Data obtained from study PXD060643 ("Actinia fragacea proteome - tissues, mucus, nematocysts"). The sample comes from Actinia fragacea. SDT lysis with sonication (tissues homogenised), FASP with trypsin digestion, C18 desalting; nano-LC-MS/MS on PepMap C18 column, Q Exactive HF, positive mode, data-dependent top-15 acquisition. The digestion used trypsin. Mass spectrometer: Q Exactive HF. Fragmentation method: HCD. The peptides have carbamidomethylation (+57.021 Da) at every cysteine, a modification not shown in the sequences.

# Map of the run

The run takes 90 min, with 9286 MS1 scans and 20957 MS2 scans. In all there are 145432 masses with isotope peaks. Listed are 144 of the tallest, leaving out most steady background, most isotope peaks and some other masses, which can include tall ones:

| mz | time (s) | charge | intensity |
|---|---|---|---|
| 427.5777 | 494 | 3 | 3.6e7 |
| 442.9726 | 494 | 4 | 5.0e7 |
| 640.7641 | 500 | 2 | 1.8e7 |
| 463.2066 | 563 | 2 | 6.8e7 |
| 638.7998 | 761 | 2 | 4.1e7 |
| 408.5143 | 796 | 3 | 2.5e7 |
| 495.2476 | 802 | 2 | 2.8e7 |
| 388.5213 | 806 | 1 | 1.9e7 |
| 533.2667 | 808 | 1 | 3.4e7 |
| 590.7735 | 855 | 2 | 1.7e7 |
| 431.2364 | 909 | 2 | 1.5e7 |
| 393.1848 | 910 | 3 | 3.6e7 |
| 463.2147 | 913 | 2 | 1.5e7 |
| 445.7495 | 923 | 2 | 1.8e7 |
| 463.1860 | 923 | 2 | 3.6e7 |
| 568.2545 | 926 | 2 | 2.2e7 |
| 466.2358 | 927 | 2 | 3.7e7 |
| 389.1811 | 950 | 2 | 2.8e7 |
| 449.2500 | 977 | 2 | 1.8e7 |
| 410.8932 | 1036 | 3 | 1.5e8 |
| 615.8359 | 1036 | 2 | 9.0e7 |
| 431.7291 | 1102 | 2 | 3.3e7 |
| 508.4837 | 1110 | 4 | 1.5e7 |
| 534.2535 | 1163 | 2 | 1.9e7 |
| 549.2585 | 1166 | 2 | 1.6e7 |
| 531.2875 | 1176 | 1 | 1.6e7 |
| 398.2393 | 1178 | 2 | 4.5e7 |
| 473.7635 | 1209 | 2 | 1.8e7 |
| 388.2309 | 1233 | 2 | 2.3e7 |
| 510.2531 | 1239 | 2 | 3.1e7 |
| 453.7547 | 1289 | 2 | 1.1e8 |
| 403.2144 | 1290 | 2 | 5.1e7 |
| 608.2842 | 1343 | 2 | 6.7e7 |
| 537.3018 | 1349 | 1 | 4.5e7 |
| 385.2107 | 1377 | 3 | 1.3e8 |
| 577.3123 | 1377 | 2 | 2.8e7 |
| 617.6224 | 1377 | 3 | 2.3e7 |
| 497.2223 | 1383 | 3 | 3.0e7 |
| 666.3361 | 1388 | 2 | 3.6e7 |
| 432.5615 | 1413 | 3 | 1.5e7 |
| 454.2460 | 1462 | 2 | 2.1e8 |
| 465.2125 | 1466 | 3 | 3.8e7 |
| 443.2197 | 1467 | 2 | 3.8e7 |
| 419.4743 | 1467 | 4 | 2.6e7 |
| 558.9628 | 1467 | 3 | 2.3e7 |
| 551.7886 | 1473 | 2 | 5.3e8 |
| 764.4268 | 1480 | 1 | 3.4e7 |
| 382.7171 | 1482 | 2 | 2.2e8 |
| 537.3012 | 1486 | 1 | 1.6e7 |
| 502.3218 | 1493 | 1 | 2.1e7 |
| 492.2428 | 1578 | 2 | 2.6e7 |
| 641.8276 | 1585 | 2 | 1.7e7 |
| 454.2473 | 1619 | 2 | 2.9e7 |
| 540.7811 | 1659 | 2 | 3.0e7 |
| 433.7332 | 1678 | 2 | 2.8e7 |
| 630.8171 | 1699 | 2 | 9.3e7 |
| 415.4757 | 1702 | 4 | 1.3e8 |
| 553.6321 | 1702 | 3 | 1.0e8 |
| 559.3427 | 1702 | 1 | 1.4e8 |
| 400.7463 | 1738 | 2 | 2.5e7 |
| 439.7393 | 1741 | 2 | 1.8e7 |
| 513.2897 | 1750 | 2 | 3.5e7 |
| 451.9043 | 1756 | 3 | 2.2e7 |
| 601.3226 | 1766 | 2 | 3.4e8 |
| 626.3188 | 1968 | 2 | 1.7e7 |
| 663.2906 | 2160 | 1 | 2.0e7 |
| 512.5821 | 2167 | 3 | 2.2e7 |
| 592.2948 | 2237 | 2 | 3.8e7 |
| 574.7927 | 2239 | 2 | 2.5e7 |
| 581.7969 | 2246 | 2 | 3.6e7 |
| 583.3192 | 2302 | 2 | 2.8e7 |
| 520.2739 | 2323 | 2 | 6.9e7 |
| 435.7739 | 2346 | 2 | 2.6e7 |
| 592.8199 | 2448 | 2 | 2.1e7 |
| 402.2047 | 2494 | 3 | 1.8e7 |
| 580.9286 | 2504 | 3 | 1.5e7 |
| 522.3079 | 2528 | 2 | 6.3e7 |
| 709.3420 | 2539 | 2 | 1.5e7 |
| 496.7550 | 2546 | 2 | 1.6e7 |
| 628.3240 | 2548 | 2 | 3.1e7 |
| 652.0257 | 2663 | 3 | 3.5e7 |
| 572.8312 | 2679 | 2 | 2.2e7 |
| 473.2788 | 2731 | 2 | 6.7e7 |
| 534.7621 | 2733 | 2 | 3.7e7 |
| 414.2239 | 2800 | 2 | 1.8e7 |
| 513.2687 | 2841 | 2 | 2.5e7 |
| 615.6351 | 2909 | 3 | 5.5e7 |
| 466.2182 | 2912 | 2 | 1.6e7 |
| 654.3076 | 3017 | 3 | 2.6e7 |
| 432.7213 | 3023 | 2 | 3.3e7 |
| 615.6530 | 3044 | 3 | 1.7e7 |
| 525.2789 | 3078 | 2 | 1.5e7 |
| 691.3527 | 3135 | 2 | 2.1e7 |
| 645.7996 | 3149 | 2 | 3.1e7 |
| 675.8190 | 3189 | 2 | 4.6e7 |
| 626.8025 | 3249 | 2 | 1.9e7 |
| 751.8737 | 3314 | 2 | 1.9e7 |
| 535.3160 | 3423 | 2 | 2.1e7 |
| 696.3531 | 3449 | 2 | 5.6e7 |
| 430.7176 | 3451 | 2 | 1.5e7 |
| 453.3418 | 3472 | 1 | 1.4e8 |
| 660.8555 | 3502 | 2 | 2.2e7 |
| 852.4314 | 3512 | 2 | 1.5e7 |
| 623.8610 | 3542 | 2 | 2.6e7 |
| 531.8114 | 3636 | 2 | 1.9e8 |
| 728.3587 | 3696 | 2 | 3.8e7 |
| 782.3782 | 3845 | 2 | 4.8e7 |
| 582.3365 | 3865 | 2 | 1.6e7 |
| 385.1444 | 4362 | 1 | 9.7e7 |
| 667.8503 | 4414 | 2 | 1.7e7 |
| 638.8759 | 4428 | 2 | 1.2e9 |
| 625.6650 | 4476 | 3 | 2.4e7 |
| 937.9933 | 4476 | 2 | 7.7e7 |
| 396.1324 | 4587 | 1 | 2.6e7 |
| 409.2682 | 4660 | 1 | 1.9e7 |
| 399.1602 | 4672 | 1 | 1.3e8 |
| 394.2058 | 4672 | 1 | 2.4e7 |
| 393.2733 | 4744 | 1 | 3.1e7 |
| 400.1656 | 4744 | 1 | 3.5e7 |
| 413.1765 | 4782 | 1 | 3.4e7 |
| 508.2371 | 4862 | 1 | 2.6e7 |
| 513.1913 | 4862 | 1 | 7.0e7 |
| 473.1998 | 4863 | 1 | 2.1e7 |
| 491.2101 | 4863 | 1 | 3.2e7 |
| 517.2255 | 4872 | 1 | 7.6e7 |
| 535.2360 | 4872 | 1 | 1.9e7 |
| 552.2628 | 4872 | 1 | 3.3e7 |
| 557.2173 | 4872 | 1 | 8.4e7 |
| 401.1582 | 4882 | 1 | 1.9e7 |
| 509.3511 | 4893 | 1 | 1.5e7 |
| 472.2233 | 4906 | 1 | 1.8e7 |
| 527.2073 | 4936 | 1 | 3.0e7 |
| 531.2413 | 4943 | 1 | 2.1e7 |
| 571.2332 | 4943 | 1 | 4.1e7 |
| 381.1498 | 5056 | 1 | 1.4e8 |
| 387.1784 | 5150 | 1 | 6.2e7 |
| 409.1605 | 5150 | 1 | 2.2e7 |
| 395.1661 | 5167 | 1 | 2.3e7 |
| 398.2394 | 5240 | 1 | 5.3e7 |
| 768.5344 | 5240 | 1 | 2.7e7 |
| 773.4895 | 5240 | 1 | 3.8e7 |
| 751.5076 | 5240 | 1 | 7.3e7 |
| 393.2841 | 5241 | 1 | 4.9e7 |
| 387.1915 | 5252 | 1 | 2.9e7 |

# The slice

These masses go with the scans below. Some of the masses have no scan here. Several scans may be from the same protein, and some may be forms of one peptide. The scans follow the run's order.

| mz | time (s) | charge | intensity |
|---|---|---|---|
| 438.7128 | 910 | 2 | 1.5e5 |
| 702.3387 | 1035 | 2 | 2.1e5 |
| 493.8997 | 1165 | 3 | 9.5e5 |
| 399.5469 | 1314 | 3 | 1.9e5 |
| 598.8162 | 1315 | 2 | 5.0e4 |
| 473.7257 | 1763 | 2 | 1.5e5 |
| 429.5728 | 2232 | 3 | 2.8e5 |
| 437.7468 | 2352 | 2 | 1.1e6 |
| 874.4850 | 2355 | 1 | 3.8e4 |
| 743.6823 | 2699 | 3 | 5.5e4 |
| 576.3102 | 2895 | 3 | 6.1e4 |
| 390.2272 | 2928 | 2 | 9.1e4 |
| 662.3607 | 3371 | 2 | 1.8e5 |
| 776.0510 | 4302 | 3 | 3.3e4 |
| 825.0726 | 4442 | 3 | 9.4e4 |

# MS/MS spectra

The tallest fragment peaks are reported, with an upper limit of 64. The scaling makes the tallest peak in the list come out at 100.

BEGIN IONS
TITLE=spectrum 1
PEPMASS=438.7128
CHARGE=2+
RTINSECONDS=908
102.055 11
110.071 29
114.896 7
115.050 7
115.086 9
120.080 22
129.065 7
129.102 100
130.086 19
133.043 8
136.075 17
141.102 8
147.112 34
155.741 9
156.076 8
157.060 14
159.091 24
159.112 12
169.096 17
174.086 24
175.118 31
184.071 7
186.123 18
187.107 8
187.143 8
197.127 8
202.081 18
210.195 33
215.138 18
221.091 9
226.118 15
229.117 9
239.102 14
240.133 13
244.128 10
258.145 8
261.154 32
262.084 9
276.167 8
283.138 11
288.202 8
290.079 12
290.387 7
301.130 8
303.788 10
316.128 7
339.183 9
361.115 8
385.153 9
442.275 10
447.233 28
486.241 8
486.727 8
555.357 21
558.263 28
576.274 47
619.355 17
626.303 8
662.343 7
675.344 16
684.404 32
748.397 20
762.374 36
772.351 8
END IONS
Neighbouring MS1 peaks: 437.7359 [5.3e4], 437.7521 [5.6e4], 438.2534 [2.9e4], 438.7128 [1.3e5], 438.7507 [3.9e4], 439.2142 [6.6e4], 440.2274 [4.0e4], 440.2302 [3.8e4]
ID: NSVEWNK
Estimated probability: 99%
Peak annotations: {"E immonium": 102.055, "y1-H2O": 129.102, "y1-NH3": 130.086, "y1": 147.112, "W immonium": 159.091, "a2": 174.086, "b2-H2O": 184.071, "b2": 202.081, "y2-NH3": 244.128, "y2": 261.154, "b3-H2O": 283.138, "y3": 447.233, "y4-H2O": 558.263, "y4": 576.274, "y5": 675.344, "y6": 762.374}

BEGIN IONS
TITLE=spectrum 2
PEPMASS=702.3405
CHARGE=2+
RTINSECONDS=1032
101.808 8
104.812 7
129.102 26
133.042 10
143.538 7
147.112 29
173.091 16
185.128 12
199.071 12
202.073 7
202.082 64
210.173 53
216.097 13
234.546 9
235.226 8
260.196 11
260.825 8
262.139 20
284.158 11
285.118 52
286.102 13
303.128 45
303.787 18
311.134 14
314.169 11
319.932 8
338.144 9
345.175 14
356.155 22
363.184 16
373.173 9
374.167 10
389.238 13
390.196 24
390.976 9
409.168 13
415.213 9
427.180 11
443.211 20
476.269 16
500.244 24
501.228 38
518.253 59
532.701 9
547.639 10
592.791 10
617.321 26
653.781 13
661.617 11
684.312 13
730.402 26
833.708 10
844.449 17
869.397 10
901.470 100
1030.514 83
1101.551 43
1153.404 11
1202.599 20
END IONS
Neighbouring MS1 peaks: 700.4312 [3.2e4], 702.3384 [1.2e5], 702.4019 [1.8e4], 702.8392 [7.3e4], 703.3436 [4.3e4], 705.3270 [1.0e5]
ID: SNTAEGNLVQQDK
Estimated probability: 99%
Peak annotations: {"y1-H2O": 129.102, "y1": 147.112, "TA internal": 173.091, "b2": 202.082, "NT internal": 216.097, "y2": 262.139, "b3-H2O": 285.118, "b3-NH3": 286.102, "b3": 303.128, "b4-H2O": 356.155, "y3-NH3": 373.173, "b4": 374.167, "y3": 390.196, "y4-H2O": 500.244, "y4-NH3": 501.228, "y4": 518.253, "y11-H2O^2": 592.791, "y5": 617.321, "y6": 730.402, "y7": 844.449, "b9-NH3": 869.397, "y8": 901.470, "y9": 1030.514, "y10": 1101.551, "y11": 1202.599}

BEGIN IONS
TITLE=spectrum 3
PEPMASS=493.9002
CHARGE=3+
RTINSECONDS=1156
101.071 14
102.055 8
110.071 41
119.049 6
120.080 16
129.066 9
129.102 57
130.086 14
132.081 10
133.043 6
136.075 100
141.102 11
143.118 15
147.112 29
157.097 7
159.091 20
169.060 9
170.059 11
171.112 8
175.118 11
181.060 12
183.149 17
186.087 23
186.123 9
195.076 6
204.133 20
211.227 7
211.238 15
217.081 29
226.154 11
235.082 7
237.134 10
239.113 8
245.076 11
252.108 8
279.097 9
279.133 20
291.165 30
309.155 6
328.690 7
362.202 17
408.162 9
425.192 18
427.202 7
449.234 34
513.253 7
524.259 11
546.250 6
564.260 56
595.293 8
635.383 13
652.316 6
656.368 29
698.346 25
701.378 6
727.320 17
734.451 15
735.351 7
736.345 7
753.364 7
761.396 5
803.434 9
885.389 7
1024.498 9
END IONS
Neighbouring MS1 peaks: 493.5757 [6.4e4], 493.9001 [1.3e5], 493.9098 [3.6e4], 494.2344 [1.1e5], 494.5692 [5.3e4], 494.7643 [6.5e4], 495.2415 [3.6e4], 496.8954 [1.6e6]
ID: WTHVAGTYDSASGK
Estimated probability: 99%
Peak annotations: {"AG-CO internal": 101.071, "H immonium": 110.071, "AG internal": 129.066, "y1-H2O": 129.102, "y1-NH3": 130.086, "Y immonium": 136.075, "VA-CO internal": 143.118, "y1": 147.112, "W immonium": 159.091, "VA internal": 171.112, "y2-H2O": 186.123, "y2": 204.133, "HV internal": 237.134, "TH internal": 239.113, "YD internal": 279.097, "y3": 291.165, "y4": 362.202, "b3": 425.192, "y5": 449.234, "b4": 524.259, "y6-H2O": 546.250, "y6": 564.260, "b5": 595.293, "b6": 652.316, "y7": 727.320, "b7-H2O": 735.351, "b7": 753.364, "y9": 885.389}

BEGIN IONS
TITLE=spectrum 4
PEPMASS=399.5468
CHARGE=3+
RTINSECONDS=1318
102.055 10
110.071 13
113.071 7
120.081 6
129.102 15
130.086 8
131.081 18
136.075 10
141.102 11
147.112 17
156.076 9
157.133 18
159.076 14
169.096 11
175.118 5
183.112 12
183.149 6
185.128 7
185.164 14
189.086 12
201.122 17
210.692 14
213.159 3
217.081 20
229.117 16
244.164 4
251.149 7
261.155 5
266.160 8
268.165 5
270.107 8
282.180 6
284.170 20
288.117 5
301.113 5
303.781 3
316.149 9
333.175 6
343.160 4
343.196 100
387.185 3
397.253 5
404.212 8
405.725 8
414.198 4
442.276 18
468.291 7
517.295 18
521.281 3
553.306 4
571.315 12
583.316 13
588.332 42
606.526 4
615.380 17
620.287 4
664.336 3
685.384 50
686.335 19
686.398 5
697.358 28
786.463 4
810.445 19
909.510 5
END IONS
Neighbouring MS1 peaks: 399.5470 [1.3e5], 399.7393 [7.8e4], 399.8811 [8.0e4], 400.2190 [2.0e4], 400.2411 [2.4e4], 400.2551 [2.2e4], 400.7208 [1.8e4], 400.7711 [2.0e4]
ID: ASEVINDALHK
Estimated probability: 99%
Peak annotations: {"E immonium": 102.055, "H immonium": 110.071, "y1-H2O": 129.102, "y1-NH3": 130.086, "a2": 131.081, "y1": 147.112, "b2": 159.076, "y2-H2O": 266.160, "b3-H2O": 270.107, "y2": 284.170, "b3": 288.117, "NDA internal": 301.113, "SEV internal": 316.149, "IND internal": 343.160, "b4": 387.185, "y3": 397.253, "y7^2": 405.725, "INDA internal": 414.198, "y4": 468.291, "y5": 583.316, "y6": 697.358, "y7": 810.445, "y8": 909.510}

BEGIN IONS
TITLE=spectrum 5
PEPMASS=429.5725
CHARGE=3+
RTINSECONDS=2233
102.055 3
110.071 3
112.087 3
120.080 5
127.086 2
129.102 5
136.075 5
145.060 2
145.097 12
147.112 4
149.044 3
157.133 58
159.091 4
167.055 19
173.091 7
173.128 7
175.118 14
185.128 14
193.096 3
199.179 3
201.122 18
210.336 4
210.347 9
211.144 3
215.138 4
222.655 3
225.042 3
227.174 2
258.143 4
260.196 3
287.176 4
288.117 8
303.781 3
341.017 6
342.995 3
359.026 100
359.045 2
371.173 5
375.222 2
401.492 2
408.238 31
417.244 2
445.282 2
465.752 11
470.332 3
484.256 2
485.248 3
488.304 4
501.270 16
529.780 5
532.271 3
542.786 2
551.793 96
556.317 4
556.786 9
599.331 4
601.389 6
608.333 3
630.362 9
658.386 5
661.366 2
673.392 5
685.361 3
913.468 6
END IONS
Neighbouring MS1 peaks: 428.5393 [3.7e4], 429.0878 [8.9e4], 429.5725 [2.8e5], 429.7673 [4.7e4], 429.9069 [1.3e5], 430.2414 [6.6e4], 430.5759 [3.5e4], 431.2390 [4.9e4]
ID: AITADLEELRR
Estimated probability: 99%
Peak annotations: {"E immonium": 102.055, "R-NH3 immonium": 112.087, "TA-CO internal": 145.097, "a2": 157.133, "TA internal": 173.091, "y1": 175.118, "b2": 185.128, "IT internal": 215.138, "y3^2": 222.655, "y4^2": 287.176, "TAD internal": 288.117, "y6^2": 408.238, "y7^2": 465.752, "y8^2": 501.270, "y9-H2O^2": 542.786, "y9^2": 551.793, "y4-NH3": 556.317, "y10-H2O^2": 599.331, "y10^2": 608.333, "y5-NH3": 685.361, "y7-NH3": 913.468}

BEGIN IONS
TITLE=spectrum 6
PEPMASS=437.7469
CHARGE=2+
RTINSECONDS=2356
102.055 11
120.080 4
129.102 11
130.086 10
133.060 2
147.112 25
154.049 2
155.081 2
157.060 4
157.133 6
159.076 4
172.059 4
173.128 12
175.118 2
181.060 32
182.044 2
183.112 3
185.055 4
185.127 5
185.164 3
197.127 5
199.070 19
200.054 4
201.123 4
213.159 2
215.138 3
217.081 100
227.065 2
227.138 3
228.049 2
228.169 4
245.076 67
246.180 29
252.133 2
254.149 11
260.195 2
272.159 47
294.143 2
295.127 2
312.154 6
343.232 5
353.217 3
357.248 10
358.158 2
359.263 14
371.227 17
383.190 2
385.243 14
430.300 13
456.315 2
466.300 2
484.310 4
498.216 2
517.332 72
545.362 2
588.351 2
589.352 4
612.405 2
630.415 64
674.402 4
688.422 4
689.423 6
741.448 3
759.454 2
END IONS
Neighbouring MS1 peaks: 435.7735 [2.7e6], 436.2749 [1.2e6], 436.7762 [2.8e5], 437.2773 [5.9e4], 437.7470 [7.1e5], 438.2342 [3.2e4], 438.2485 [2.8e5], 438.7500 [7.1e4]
ID: DEISALVK
Estimated probability: 99%
Peak annotations: {"E immonium": 102.055, "y1-H2O": 129.102, "y1-NH3": 130.086, "y1": 147.112, "AL-CO internal": 157.133, "SA internal": 159.076, "IS-CO internal": 173.128, "IS-H2O internal": 183.112, "AL internal": 185.127, "LV-CO internal": 185.164, "IS internal": 201.123, "LV internal": 213.159, "a2": 217.081, "b2-H2O": 227.065, "y2-H2O": 228.169, "b2": 245.076, "y2": 246.180, "ISA-H2O internal": 254.149, "ISA internal": 272.159, "b3": 358.158, "y3": 359.263, "y7-H2O^2": 371.227, "ISAL internal": 385.243, "y4": 430.300, "b5-H2O": 498.216, "y5": 517.332, "y6-H2O": 612.405, "y6": 630.415, "y7-H2O": 741.448, "y7": 759.454}

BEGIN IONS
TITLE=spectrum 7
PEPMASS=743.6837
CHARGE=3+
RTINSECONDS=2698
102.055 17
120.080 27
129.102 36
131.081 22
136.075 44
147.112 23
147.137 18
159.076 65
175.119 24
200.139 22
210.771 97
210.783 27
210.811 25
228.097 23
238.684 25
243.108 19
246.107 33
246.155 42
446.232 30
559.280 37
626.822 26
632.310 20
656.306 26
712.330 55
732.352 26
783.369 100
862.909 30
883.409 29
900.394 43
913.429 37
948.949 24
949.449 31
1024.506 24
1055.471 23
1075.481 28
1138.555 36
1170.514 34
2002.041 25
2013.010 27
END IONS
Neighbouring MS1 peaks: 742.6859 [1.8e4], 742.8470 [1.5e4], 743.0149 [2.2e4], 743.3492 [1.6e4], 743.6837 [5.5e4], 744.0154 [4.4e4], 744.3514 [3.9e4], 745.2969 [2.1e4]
ID: TGSSATEDQTLNQIAHEAEAR
Estimated probability: 99%
Peak annotations: {"E immonium": 102.055, "a2": 131.081, "b2": 159.076, "y1": 175.119, "b3-H2O": 228.097, "NQ internal": 243.108, "b3": 246.107, "y2": 246.155, "y4": 446.232, "y6": 712.330, "y7": 783.369, "y15^2": 862.909, "y16^2": 913.429, "y17^2": 948.949, "y17^2 isotope": 949.449, "y9": 1024.506, "y10": 1138.555}

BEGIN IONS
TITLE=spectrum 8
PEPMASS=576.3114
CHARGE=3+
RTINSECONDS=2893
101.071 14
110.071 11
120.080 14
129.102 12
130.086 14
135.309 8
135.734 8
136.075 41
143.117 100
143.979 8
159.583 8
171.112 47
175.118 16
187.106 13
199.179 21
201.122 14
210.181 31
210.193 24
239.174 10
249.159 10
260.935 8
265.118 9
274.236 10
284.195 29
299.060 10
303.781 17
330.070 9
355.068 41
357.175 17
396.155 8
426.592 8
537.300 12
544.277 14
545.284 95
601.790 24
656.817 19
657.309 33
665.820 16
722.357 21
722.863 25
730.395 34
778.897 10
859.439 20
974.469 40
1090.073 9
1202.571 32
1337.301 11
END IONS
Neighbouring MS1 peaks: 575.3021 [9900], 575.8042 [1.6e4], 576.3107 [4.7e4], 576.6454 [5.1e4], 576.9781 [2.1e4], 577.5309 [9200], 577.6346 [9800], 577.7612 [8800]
ID: GILLQDIDEGKPCLR
Estimated probability: 99%
Peak annotations: {"Q immonium": 101.071, "a2": 143.117, "b2": 171.112, "y1": 175.118, "b3": 284.195, "LQD internal": 357.175, "y9^2": 544.277, "y4": 545.284, "y10^2": 601.790, "y11-H2O^2": 656.817, "y11-NH3^2": 657.309, "y11^2": 665.820, "y12^2": 722.357, "y12^2 isotope": 722.863, "y6": 730.395, "y13^2": 778.897, "y7": 859.439, "y8": 974.469, "y10": 1202.571}

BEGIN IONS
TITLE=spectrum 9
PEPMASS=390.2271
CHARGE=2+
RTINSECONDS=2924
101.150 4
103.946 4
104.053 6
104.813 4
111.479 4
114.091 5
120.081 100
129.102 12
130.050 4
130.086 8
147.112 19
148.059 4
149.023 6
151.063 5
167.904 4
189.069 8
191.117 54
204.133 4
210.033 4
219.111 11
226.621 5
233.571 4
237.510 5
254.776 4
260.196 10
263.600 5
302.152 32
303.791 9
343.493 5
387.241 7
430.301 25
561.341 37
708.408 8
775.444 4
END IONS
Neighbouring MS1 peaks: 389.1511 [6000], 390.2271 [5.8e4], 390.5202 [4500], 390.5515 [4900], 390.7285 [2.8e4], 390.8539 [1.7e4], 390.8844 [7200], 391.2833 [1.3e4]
ID: AFMGLLK
Estimated probability: 95%
Peak annotations: {"M immonium": 104.053, "F immonium": 120.081, "y1-H2O": 129.102, "y1-NH3": 130.086, "y1": 147.112, "MG internal": 189.069, "a2": 191.117, "b2": 219.111, "y2": 260.196, "MGL internal": 302.152, "y4": 430.301, "y5": 561.341, "y6": 708.408}

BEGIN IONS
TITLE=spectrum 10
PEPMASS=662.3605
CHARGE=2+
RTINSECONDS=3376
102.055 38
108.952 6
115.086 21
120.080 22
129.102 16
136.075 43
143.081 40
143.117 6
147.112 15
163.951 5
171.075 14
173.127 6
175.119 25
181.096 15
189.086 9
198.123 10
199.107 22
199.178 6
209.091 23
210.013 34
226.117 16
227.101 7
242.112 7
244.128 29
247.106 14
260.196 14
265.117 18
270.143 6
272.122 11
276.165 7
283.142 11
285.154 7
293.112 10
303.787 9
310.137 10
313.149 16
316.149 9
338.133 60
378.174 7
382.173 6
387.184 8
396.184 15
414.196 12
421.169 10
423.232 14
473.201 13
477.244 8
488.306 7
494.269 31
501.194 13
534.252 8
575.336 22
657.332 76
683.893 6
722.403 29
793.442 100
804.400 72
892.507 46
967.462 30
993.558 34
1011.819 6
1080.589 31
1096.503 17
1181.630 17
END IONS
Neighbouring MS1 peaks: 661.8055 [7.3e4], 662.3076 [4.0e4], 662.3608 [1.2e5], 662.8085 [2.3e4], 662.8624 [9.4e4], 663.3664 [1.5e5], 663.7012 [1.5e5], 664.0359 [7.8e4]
ID: AATSTVAFSDLLK
Estimated probability: 99%
Peak annotations: {"a2": 115.086, "F immonium": 120.080, "y1-H2O": 129.102, "b2": 143.081, "y1": 147.112, "b3-H2O": 226.117, "b3": 244.128, "y2": 260.196, "b4-H2O": 313.149, "SDL internal": 316.149, "b5-H2O": 414.196, "AFSD internal": 421.169, "y4": 488.306, "y5": 575.336, "y6": 722.403, "y7": 793.442, "y8": 892.507, "y9": 993.558, "y10": 1080.589, "y11": 1181.630}

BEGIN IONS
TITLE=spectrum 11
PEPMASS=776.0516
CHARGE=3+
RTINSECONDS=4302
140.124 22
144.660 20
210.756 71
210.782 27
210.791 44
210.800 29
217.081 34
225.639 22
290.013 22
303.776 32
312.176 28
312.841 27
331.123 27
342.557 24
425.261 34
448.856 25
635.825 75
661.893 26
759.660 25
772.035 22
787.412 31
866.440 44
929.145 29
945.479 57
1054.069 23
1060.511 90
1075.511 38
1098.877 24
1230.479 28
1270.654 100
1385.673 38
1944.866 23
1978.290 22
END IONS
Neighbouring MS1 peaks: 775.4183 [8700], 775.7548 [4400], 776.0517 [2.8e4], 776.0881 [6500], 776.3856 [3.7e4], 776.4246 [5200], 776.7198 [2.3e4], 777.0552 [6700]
ID: TDNPTWIIDPIDGTTNFIHR
Estimated probability: 90%
Peak annotations: {"b2": 217.081, "y2": 312.176, "b3": 331.123, "y3": 425.261, "y11^2": 635.825, "y6": 787.412, "y8": 945.479, "y9": 1060.511, "y11": 1270.654, "y12": 1385.673}

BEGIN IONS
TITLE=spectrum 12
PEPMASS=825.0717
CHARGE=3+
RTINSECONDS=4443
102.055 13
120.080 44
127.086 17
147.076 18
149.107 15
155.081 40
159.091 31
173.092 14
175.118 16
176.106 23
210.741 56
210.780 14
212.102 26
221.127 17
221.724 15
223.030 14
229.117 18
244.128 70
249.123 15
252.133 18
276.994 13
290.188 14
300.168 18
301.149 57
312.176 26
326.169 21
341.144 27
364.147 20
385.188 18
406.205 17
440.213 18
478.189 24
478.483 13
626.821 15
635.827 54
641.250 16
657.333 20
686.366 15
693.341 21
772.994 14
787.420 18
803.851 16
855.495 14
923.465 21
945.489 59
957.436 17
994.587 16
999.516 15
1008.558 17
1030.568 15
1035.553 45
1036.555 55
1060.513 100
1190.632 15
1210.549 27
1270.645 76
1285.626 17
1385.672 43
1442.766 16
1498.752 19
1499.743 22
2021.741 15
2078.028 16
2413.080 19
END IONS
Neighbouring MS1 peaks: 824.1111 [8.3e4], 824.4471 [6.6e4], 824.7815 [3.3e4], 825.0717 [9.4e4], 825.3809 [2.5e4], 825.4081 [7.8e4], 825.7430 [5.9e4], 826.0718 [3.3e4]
Against scan 11, the neutral mass is about 147.06 Da heavier. Shared peaks include that scan's y2, y6, y8, y9, y11, y11^2 and y12. Shifted by that mass: scan 11's b2 to 364.147 (b3 here), b3 to 478.189 (b4 here).
ID: FTDNPTWIIDPIDGTTNFIHR
Estimated probability: 99%
Peak annotations: {"F immonium": 120.080, "W immonium": 159.091, "y1": 175.118, "a2": 221.127, "b2": 249.123, "y2": 312.176, "IDP internal": 326.169, "b3": 364.147, "PTW internal": 385.188, "b4": 478.189, "y11-H2O^2": 626.821, "y11^2": 635.827, "y5": 686.366, "y12^2": 693.341, "y6": 787.420, "y8": 945.489, "b8-H2O": 957.436, "y9": 1060.513, "y11": 1270.645, "y12": 1385.672, "y13": 1498.752}

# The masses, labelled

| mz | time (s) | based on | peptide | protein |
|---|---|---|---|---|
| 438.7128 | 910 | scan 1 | NSVEWNK | Uncharacterized protein LOC116291117 (A0A6P8HCD2) |
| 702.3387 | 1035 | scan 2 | SNTAEGNLVQQDK | Uncharacterized protein LOC116289442 (A0A6P8H761) |
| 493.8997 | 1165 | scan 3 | WTHVAGTYDSASGK | Uncharacterized protein LOC116289442 (A0A6P8H761) |
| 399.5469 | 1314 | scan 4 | ASEVINDALHK | Inositol-1-monophosphatase (A0A6P8I709) |
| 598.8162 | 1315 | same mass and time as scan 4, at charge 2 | ASEVINDALHK | Inositol-1-monophosphatase (A0A6P8I709) |
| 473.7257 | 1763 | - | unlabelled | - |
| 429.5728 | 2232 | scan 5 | AITADLEELRR | Leucine-rich repeat flightless-interacting protein 2-like (A0A6P8HS56) |
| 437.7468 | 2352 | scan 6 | DEISALVK | Uncharacterized protein LOC116289442 (A0A6P8H761) |
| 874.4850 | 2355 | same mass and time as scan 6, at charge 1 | DEISALVK | Uncharacterized protein LOC116289442 (A0A6P8H761) |
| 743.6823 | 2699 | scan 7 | TGSSATEDQTLNQIAHEAEAR | Leucine-rich repeat flightless-interacting protein 2-like (A0A6P8HS56) |
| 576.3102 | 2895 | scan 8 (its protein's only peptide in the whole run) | GILLQDIDEGKPCLR | Testin-like isoform X1 (A0A6P8HTW3) (rests on one peptide) |
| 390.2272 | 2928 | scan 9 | AFMGLLK | 60S ribosomal protein L3-like (A0A6P8HIE7) |
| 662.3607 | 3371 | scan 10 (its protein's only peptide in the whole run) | AATSTVAFSDLLK | Uncharacterized protein LOC116303434 isoform X1 (A0A6P8IP60) (rests on one peptide) |
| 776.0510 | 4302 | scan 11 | TDNPTWIIDPIDGTTNFIHR | Inositol-1-monophosphatase (A0A6P8I709) |
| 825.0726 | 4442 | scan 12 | FTDNPTWIIDPIDGTTNFIHR | Inositol-1-monophosphatase (A0A6P8I709) |

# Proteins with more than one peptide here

- Scans 2, 3 and 6: 3 peptides of Uncharacterized protein LOC116289442 (LOC116289442, A0A6P8H761, Actinia tenebrosa). These scans cover residues 161-187 and 242-249 of its 320 residues.
- Scans 4, 11 and 12: 3 peptides of Inositol-1-monophosphatase (LOC116296610, A0A6P8I709, Actinia tenebrosa). These scans cover residues 19-29 and 81-101 of its 276 residues.
- Scans 5 and 7: 2 peptides of Leucine-rich repeat flightless-interacting protein 2-like (LOC116294515, A0A6P8HS56, Actinia tenebrosa). These scans cover residues 14-34 and 282-292 of its 386 residues.